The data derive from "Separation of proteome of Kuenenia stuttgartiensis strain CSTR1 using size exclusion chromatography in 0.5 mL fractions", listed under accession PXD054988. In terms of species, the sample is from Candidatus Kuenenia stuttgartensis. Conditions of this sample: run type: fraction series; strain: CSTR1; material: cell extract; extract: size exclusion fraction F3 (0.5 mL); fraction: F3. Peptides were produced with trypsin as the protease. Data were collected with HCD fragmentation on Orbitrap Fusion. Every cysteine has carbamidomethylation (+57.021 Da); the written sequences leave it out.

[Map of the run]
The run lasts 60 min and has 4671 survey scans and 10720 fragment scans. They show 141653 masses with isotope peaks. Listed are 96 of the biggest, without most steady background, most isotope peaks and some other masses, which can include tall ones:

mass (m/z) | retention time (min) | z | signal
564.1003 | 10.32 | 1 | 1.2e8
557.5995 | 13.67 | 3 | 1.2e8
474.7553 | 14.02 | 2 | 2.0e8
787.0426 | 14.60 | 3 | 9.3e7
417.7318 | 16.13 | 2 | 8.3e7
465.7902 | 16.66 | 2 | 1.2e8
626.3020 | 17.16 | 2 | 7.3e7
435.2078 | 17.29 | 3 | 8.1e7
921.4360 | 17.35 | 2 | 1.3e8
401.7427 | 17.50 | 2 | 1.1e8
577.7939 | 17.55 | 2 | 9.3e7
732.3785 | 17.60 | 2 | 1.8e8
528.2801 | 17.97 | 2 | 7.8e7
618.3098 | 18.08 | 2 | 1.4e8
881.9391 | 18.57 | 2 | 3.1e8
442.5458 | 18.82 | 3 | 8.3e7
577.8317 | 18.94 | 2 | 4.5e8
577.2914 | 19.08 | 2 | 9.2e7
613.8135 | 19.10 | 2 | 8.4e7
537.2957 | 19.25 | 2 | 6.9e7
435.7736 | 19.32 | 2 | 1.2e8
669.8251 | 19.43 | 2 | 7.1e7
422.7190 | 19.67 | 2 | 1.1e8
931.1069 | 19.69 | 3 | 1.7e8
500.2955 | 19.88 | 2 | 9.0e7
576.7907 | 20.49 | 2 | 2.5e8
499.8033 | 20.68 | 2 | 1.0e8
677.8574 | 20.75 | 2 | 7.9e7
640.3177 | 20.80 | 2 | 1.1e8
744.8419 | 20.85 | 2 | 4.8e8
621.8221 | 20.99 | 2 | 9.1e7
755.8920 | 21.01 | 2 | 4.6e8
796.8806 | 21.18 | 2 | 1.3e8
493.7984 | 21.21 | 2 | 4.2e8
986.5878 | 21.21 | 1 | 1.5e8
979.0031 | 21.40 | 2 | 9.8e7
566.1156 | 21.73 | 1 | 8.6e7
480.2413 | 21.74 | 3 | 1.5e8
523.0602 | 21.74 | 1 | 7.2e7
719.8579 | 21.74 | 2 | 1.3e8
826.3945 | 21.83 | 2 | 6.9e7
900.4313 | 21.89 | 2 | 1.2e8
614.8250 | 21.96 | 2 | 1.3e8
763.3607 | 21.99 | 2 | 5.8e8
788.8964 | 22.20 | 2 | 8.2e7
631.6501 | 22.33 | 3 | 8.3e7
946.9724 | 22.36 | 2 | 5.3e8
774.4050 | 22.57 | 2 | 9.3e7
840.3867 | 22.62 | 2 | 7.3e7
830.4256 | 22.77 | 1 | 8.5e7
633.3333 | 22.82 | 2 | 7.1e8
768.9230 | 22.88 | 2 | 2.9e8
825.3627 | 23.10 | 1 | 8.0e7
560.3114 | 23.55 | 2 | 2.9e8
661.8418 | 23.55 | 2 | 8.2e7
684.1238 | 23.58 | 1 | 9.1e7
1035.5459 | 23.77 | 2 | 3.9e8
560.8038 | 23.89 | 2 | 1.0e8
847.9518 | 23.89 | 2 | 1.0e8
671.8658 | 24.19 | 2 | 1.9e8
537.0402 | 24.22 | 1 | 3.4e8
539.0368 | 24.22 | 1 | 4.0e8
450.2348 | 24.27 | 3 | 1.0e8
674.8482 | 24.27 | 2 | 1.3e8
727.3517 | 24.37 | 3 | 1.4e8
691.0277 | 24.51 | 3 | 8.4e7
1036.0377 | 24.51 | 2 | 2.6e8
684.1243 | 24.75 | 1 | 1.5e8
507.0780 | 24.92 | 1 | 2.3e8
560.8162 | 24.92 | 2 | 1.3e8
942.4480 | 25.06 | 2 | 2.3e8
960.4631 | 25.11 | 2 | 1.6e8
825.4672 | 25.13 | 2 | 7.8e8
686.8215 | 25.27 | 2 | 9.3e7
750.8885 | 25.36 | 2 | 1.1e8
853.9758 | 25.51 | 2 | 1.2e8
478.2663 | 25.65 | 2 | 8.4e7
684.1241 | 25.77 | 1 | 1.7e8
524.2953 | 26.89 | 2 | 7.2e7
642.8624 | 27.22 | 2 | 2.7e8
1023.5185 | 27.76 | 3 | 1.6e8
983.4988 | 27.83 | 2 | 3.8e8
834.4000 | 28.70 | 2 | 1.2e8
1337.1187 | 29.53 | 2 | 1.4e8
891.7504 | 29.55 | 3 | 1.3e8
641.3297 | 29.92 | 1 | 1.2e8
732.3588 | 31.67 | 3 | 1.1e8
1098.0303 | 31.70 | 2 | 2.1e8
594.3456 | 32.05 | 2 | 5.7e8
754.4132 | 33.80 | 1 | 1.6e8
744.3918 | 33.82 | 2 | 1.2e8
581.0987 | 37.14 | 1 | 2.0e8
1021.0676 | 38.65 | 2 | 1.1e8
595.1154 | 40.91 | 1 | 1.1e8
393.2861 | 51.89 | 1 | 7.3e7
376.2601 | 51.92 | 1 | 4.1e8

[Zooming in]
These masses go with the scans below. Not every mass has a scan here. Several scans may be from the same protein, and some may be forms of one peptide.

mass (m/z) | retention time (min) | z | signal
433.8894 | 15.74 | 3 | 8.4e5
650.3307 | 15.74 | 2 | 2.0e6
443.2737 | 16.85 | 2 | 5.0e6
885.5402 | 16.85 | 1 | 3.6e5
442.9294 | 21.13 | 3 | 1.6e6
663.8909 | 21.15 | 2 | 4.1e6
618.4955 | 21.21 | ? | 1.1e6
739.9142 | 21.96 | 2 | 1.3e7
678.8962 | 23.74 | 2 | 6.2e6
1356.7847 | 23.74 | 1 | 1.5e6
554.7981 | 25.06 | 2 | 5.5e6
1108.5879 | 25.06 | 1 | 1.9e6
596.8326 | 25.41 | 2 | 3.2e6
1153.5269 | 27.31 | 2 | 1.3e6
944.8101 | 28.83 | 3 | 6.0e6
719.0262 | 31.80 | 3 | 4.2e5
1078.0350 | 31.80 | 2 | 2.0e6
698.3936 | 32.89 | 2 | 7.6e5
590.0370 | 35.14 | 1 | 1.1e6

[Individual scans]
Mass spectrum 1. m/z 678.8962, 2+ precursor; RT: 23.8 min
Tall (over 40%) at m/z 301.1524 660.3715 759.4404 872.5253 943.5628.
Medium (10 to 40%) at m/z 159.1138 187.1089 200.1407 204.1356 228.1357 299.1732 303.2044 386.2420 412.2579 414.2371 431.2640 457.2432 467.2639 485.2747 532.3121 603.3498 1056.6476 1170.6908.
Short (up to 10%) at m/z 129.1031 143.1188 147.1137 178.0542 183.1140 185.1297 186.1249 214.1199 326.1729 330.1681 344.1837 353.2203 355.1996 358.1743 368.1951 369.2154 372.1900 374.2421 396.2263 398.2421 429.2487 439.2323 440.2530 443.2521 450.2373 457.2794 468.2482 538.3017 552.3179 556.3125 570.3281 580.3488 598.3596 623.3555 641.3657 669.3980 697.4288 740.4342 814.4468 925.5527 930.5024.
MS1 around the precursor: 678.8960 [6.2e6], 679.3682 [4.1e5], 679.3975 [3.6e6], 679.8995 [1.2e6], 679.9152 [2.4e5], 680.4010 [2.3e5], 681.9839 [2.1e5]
Fragment ions: y(11) = 943.5628, y(9) = 759.4404, y(8) = 660.3715, b(3) = 301.1524, y(10) = 872.5253, a(2) = 159.1138, b(2) = 187.1089, int NI-28 = 200.1407, b(5) = 485.2747, int NIA = 299.1732, b(4) = 414.2371, int NI = 228.1357, b(5)-18 = 467.2639, y(6) = 532.3121, a(4) = 386.2420, y(2) = 204.1356, y(7) = 603.3498, y(5) = 431.2640, y(12) = 1056.6476, y(3) = 303.2044, y(13) = 1170.6908, int NIAI = 412.2579, b(5)-17 = 468.2482, b(6) = 598.3596, b(6)-18 = 580.3488, y(4) = 374.2421, b(4)-18 = 396.2263, y(1)-18 = 129.1031, a(5) = 457.2794, int VN = 214.1199, y(1) = 147.1137, b(7) = 697.4288, y(11)-18 = 925.5527, int VNIA = 398.2421, int IA = 185.1297, y(2)-18 = 186.1249
ID: SVNIAIVGATGAVGK, 99%

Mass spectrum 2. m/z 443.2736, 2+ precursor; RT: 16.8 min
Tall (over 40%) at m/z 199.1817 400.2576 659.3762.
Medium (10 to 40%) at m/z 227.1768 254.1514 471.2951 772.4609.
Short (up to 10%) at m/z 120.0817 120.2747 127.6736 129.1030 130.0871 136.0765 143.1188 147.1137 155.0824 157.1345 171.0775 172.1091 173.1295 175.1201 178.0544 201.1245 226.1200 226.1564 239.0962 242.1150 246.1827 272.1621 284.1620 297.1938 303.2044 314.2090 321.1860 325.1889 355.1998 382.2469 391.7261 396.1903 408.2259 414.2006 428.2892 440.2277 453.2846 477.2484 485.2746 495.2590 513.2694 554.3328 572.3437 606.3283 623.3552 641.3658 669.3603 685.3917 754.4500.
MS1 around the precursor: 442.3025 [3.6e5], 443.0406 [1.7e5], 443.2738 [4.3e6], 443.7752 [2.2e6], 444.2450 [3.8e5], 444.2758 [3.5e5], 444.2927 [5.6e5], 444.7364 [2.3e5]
Fragment ions: y(7) = 659.3762, y(4) = 400.2576, a(2) = 199.1817, y(8) = 772.4609, b(2) = 227.1768, y(5) = 471.2951, int PGV = 254.1514, y(6) = 572.3437, y(1)-18 = 129.1030, int PG = 155.0824, y(1) = 147.1137, y(7)-18 = 641.3658, y(8)-18 = 754.4500, int LS-28 = 173.1295, y(3) = 303.2044, int APGV = 325.1889, y(2) = 246.1827, y(4)-18 = 382.2469, int LS = 201.1245, y(1)-17 = 130.0871, int APG = 226.1200, b(3) = 314.2090, y(6)-18 = 554.3328, y(7)-18^2 = 321.1860
ID: LLSTAPGVK, 99%

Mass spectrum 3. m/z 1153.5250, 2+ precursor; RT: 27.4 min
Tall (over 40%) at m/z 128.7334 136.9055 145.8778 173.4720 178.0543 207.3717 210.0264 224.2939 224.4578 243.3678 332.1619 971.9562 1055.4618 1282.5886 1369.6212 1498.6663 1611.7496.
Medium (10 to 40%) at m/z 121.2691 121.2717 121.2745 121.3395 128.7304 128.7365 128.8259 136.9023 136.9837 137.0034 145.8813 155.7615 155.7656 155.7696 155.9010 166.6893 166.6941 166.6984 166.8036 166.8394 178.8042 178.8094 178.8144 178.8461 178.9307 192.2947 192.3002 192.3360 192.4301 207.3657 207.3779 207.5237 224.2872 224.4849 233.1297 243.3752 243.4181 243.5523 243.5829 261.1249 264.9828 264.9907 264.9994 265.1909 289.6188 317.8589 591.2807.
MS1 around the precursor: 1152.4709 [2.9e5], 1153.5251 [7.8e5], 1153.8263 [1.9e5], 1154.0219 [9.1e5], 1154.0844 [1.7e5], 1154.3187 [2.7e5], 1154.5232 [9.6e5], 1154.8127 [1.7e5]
Fragment ions: y(13) = 1369.6212, y(14) = 1498.6663, y(9) = 1055.4618, y(12) = 1282.5886, y(15) = 1611.7496, y(18)^2 = 971.9562
ID: EYAPYAIESGAVCVDNSSAFR, 90%

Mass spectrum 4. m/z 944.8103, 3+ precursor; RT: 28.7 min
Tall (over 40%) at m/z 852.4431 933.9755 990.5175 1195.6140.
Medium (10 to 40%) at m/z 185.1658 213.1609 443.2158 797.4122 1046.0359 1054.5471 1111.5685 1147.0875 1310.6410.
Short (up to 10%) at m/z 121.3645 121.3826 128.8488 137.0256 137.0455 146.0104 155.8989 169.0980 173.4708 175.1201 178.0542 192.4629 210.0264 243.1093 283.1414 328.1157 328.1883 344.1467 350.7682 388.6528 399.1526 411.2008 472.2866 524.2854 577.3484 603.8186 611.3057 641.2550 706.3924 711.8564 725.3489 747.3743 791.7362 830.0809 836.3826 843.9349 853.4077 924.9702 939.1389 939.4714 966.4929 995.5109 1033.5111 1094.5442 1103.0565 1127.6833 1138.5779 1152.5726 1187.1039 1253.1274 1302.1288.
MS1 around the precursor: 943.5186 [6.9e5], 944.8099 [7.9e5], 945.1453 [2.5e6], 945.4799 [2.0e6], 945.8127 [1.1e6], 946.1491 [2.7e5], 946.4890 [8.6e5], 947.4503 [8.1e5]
Fragment ions: y(16)^2 = 852.4431, y(17)^2 = 933.9755, y(22)^2 = 1195.6140, y(18)^2 = 990.5175, y(20)^2 = 1111.5685, a(2) = 185.1658, y(19)^2 = 1054.5471, y(24)^2 = 1310.6410, y(21)^2 = 1147.0875, b(2) = 213.1609, y(19)-17^2 = 1046.0359, b(4) = 443.2158, y(23)^2 = 1253.1274, int PANQ = 411.2008, y(22)-17^2 = 1187.1039, y(6) = 706.3924, int PAN = 283.1414, y(13)^2 = 711.8564, int IDD = 344.1467, b(3) = 328.1883, y(20)-17^2 = 1103.0565, int PANQL = 524.2854, int PA = 169.0980, precursor-17^3 iso1 = 939.4714, b(8) = 853.4077, b(6) = 611.3057, y(24)-17^2 = 1302.1288, y(5) = 577.3484, y(14)^2 = 747.3743, b(8)-17 = 836.3826, b(9) = 966.4929, b(7) = 725.3489, y(11)^2 = 603.8186, int NQ = 243.1093, y(16)-17^2 = 843.9349, int DDPA = 399.1526, int DDP = 328.1157, y(21)-17^2 = 1138.5779, y(1) = 175.1201, y(17)-18^2 = 924.9702, precursor-17^3 = 939.1389
ID: VIDDPANQLYPLASETAGRDEVFVGR, 99%

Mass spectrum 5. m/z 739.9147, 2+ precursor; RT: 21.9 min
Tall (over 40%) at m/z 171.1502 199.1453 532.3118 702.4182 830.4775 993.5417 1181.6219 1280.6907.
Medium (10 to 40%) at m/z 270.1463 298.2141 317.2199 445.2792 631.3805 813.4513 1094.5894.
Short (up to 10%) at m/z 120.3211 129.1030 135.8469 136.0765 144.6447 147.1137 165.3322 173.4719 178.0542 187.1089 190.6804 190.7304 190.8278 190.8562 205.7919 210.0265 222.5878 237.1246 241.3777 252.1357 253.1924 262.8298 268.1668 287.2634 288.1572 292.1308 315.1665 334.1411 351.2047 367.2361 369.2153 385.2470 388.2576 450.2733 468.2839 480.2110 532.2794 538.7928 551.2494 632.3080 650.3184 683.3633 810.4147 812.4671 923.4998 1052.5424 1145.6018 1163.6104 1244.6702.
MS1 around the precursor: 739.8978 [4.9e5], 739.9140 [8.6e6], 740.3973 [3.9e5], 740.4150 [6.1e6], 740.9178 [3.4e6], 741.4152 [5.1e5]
Fragment ions: b(2) = 199.1453, y(12) = 1181.6219, a(2) = 171.1502, y(8) = 702.4182, y(13) = 1280.6907, y(10) = 993.5417, y(6) = 532.3118, y(9) = 830.4775, y(11) = 1094.5894, y(7) = 631.3805, y(5) = 445.2792, y(9)-17 = 813.4513, b(3) = 298.2141, int VST-18 = 270.1463, y(3) = 317.2199, int YQ = 292.1308, y(11)-18^2 = 538.7928, int VS = 187.1089, y(12)-18 = 1163.6104, b(5)-18 = 468.2839, imm. Y = 136.0765, b(4)-18 = 367.2361, y(4) = 388.2576, y(1) = 147.1137, b(4) = 385.2470, y(9)-18 = 812.4671, y(1)-18 = 129.1030, int VST = 288.1572, int AVSG = 315.1665, int STYQ = 480.2110
ID: VVVSTYQAVSGAGLK, 99%

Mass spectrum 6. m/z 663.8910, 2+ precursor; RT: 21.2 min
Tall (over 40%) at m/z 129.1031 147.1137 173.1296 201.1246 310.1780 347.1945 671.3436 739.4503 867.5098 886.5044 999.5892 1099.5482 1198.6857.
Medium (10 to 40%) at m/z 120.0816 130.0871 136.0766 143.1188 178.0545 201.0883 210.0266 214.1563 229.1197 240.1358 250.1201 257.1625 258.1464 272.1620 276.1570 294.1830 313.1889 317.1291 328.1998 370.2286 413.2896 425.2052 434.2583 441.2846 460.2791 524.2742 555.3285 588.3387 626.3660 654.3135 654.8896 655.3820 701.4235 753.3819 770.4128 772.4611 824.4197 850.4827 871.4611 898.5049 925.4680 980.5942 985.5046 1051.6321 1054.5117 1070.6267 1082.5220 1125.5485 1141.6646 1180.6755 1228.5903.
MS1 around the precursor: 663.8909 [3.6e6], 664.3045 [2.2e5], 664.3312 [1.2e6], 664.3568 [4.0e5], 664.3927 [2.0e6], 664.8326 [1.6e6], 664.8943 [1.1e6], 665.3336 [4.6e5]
Fragment ions: y(1)-18 = 129.1031, b(9) = 867.5098, y(12) = 1198.6857, y(8) = 886.5044, y(1) = 147.1137, y(3) = 347.1945, b(8) = 739.4503, y(9) = 999.5892, y(2)-18 = 258.1464, b(10) = 980.5942, y(2) = 276.1570, b(11) = 1051.6321, y(4) = 460.2791, precursor-17^2 = 655.3820, b(5) = 441.2846, y(7) = 772.4611, b(7) = 626.3660, b(12) = 1180.6755, y(10) = 1070.6267, y(5) = 588.3387, b(9)^2 = 434.2583, y(1)-17 = 130.0871, y(6) = 701.4235, b(4) = 328.1998, b(3)-17 = 240.1358, y(11) = 1141.6646, int AE = 201.0883, int AIQ = 313.1889, precursor-18^2 = 654.8896, a(5) = 413.2896, b(8)^2 = 370.2286, b(3) = 257.1625, b(6) = 555.3285, b(9)-17 = 850.4827
ID: KGAALNAIQIAEK, 99%

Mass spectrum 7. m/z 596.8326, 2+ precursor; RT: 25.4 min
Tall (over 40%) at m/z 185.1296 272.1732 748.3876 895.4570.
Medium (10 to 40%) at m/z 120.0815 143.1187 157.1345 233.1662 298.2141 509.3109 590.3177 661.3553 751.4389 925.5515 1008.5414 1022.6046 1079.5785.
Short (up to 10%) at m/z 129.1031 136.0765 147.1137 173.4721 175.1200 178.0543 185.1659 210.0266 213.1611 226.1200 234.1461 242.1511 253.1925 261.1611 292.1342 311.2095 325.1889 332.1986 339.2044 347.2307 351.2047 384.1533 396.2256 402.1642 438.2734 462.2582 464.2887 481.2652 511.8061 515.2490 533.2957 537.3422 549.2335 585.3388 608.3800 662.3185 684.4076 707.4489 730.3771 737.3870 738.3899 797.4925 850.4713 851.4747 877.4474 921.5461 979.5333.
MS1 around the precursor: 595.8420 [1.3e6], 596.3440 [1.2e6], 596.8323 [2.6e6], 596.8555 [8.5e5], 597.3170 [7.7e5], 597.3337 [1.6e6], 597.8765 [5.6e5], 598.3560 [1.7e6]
Fragment ions: y(8) = 748.3876, y(9) = 895.4570, b(2) = 185.1296, y(10) = 1008.5414, a(2) = 157.1345, y(7) = 661.3553, y(6) = 590.3177, b(3) = 298.2141, y(11) = 1079.5785, int LF-28 = 233.1662, imm. F = 120.0815, b(6)-18 = 585.3388, y(2) = 234.1461, y(3) = 347.2307, int LF = 261.1611, y(4) = 462.2582, y(1)-18 = 129.1031, y(9)-18 = 877.4474, y(1) = 147.1137, y(8)-18 = 730.3771, y(5) = 533.2957, int ALF = 332.1986
ID: IALFSAGADISK, 99%

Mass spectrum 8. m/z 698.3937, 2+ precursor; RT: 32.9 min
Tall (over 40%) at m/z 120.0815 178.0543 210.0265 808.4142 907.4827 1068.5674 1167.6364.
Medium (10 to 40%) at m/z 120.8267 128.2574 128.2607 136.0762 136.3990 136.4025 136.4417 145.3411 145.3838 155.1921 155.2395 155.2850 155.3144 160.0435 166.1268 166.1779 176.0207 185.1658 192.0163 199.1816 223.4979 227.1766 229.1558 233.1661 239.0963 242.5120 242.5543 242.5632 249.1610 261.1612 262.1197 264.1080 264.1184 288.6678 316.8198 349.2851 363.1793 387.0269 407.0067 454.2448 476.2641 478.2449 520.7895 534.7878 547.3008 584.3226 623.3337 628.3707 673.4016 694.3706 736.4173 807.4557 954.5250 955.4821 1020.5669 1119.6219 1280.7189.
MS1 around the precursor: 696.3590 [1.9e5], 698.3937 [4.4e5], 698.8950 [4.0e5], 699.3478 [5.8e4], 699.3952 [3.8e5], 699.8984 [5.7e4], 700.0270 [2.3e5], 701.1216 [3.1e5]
Fragment ions: b(9) = 1068.5674, b(10) = 1167.6364, imm. F = 120.0815, b(8) = 954.5250, b(7) = 807.4557, y(2) = 229.1558, b(9)^2 = 534.7878, a(2) = 233.1661, b(6) = 736.4173, int PHQIAF = 694.3706, b(2) = 261.1612, int PHQI = 476.2641, b(5) = 623.3337, b(11) = 1280.7189, int PHQ = 363.1793, b(10)^2 = 584.3226, int PHQIA = 547.3008
ID: LFPHQIAFNVLP, 99%

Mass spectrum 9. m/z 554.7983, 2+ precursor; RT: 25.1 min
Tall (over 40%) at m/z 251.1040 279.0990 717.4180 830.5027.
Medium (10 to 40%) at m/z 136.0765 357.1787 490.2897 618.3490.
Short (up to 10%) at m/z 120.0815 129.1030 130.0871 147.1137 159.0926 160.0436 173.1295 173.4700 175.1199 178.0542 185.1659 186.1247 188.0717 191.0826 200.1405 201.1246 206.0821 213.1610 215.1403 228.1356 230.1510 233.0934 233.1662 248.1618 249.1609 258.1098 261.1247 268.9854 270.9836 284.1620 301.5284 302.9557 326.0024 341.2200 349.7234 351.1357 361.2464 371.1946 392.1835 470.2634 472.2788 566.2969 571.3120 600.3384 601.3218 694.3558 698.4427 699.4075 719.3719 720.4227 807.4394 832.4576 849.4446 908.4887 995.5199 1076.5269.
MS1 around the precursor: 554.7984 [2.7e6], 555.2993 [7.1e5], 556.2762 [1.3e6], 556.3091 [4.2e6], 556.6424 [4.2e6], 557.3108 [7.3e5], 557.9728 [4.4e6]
Fragment ions: a(2) = 251.1040, y(6) = 717.4180, y(7) = 830.5027, b(2) = 279.0990, y(5) = 618.3490, imm. Y = 136.0765, y(4) = 490.2897, int VQE = 357.1787, y(3) = 361.2464, y(2) = 248.1618, y(5)-17 = 601.3218, int IVQE = 470.2634, y(1)-18 = 129.1030, int IV-28 = 185.1659, b(3) = 392.1835, y(1) = 147.1137, y(5)-18 = 600.3384, int VQ = 228.1356, int QE = 258.1098, int QEL = 371.1946, int IV = 213.1610, int IVQ = 341.2200, int VQ-28 = 200.1405, y(4)-18 = 472.2788, int LT = 215.1403, y(6)-18 = 699.4075, y(1)-17 = 130.0871, y(2)-18 = 230.1510
ID: DYIVQELTK, 99%

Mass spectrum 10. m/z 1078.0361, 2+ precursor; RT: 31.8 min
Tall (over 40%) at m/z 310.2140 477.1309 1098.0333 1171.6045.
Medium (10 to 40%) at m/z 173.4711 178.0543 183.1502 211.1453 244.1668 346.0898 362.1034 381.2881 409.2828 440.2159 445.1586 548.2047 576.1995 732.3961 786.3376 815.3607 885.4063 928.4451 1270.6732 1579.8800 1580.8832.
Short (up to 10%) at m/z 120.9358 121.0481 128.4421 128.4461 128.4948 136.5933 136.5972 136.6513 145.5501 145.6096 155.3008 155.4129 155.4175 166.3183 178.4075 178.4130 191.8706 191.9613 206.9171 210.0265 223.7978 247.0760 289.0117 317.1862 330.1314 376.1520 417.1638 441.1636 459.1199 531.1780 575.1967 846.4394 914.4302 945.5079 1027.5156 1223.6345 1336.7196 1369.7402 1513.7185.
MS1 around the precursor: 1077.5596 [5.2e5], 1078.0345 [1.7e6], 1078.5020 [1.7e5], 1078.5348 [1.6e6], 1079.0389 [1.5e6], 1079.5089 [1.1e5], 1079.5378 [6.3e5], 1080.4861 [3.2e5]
Fragment ions: y(10) = 1171.6045, int VPL = 310.2140, b(4) = 477.1309, y(14) iso1 = 1580.8832, y(11) = 1270.6732, y(14) = 1579.8800, int VPLV = 409.2828, a(5) = 548.2047, int DDD = 346.0898, y(6) = 732.3961, int DDDV = 445.1586, b(5) = 576.1995, b(8) = 885.4063, b(7) = 786.3376, int PEVN = 440.2159, y(2) = 244.1668, b(3) = 362.1034, y(7) = 846.4394, y(12) = 1369.7402, b(2) = 247.0760, int DDV = 330.1314, int PYD = 376.1520, b(4)-18 = 459.1199, y(8) = 945.5079
ID: MDDDVPLVVPEVNPYDIPK, 99%

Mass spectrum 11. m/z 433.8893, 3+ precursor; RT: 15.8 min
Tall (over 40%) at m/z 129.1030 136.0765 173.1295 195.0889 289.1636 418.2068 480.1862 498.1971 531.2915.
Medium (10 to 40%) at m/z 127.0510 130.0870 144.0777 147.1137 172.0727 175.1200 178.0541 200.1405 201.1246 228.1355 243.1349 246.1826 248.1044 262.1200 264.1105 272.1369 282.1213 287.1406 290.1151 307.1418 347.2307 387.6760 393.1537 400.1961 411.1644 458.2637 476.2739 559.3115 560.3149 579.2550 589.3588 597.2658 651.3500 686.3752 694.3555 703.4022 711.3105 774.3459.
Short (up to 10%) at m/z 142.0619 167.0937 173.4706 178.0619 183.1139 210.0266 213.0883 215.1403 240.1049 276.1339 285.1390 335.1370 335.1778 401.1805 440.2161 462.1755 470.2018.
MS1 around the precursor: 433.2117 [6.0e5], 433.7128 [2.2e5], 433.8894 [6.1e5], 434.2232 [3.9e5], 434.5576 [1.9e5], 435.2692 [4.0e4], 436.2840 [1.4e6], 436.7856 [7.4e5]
Fragment ions: y(1)-18 = 129.1030, b(5) = 498.1971, b(5)-18 = 480.1862, b(2) = 195.0889, y(4) = 476.2739, y(1) = 147.1137, y(6) = 703.4022, y(3) = 347.2307, y(4)-18 = 458.2637, y(5) = 589.3588, y(1)-17 = 130.0870, y(6)-17 = 686.3752, y(2) = 246.1826, b(4) = 411.1644, b(3)-18 = 264.1105, b(6)-18 = 579.2550, b(7) = 711.3105, b(6) = 597.2658, b(4)-18 = 393.1537, b(3) = 282.1213, a(5) = 470.2018, a(2) = 167.0937
ID: GHSESVNIETVK, 99%

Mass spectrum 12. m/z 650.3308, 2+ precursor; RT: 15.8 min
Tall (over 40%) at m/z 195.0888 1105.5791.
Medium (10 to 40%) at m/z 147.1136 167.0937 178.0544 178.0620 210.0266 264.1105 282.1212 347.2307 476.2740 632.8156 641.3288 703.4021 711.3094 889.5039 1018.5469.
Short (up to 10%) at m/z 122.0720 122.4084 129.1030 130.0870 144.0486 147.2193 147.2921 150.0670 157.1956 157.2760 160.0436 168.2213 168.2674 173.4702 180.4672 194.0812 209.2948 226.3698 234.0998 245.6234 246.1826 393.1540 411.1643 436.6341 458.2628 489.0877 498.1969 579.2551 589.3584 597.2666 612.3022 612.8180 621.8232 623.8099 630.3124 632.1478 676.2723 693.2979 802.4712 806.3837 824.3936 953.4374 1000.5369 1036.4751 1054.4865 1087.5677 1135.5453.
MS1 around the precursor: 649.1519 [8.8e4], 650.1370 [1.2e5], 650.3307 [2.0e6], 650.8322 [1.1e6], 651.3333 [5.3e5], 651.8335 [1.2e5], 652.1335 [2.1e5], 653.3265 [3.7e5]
Same neutral mass as scan 11, at another charge and at about the same time. Shared peaks include scan 11's b(6), b(7), y(1), y(2), y(3), y(4), y(5) and y(6).
Fragment ions: b(2) = 195.0888, y(10) = 1105.5791, a(2) = 167.0937, y(9) = 1018.5469, precursor-18^2 = 641.3288, y(8) = 889.5039, b(3) = 282.1212, y(3) = 347.2307, y(1) = 147.1136, b(3)-18 = 264.1105, y(4) = 476.2740, b(7) = 711.3094, y(6) = 703.4021, y(10)-18 = 1087.5677, y(2) = 246.1826, y(11)^2 = 621.8232, b(10)-18 = 1036.4751, b(8) = 824.3936, y(1)-18 = 129.1030, y(7) = 802.4712, b(9) = 953.4374, y(1)-17 = 130.0870, y(11)-18^2 = 612.8180, b(4) = 411.1643, b(6)-18 = 579.2551, b(4)-18 = 393.1540, b(6) = 597.2666, y(5) = 589.3584, b(8)-18 = 806.3837, b(10) = 1054.4865, y(9)-18 = 1000.5369, y(4)-18 = 458.2628, b(5) = 498.1969, b(7)-18 = 693.2979, b(11)-18 = 1135.5453
ID: GHSESVNIETVK, 99%

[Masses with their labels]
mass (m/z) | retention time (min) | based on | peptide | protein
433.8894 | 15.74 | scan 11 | GHSESVNIETVK | asd
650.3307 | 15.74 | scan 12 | GHSESVNIETVK | asd
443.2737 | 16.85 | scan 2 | LLSTAPGVK | asd
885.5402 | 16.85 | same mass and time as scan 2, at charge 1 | LLSTAPGVK | asd
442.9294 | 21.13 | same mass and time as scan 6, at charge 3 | KGAALNAIQIAEK | asd
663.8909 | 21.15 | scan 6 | KGAALNAIQIAEK | asd
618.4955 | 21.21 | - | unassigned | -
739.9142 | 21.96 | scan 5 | VVVSTYQAVSGAGLK | asd
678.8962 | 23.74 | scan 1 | SVNIAIVGATGAVGK | asd
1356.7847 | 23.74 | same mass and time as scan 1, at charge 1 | SVNIAIVGATGAVGK | asd
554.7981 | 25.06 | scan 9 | DYIVQELTK | asd
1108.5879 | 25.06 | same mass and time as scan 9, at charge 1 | DYIVQELTK | asd
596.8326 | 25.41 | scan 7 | IALFSAGADISK | asd
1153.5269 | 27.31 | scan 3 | EYAPYAIESGAVCVDNSSAFR | asd
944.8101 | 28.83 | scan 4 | VIDDPANQLYPLASETAGRDEVFVGR | asd
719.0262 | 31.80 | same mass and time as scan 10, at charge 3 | MDDDVPLVVPEVNPYDIPK | asd
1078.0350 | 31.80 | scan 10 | MDDDVPLVVPEVNPYDIPK | asd
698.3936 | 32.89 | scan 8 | LFPHQIAFNVLP | asd
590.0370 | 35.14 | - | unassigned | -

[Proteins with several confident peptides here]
- Scans 1, 2, 3, 4, 5, 6, 7, 8, 9, 10, 11 and 12: 11 peptides of Aspartate-semialdehyde dehydrogenase (asd, Q1Q2L9, Kuenenia stuttgartiensis). These scans cover residues 13-27, 62-70, 78-129, 160-174, 197-208, 255-266, 276-310 and 332-344 of its 346 residues.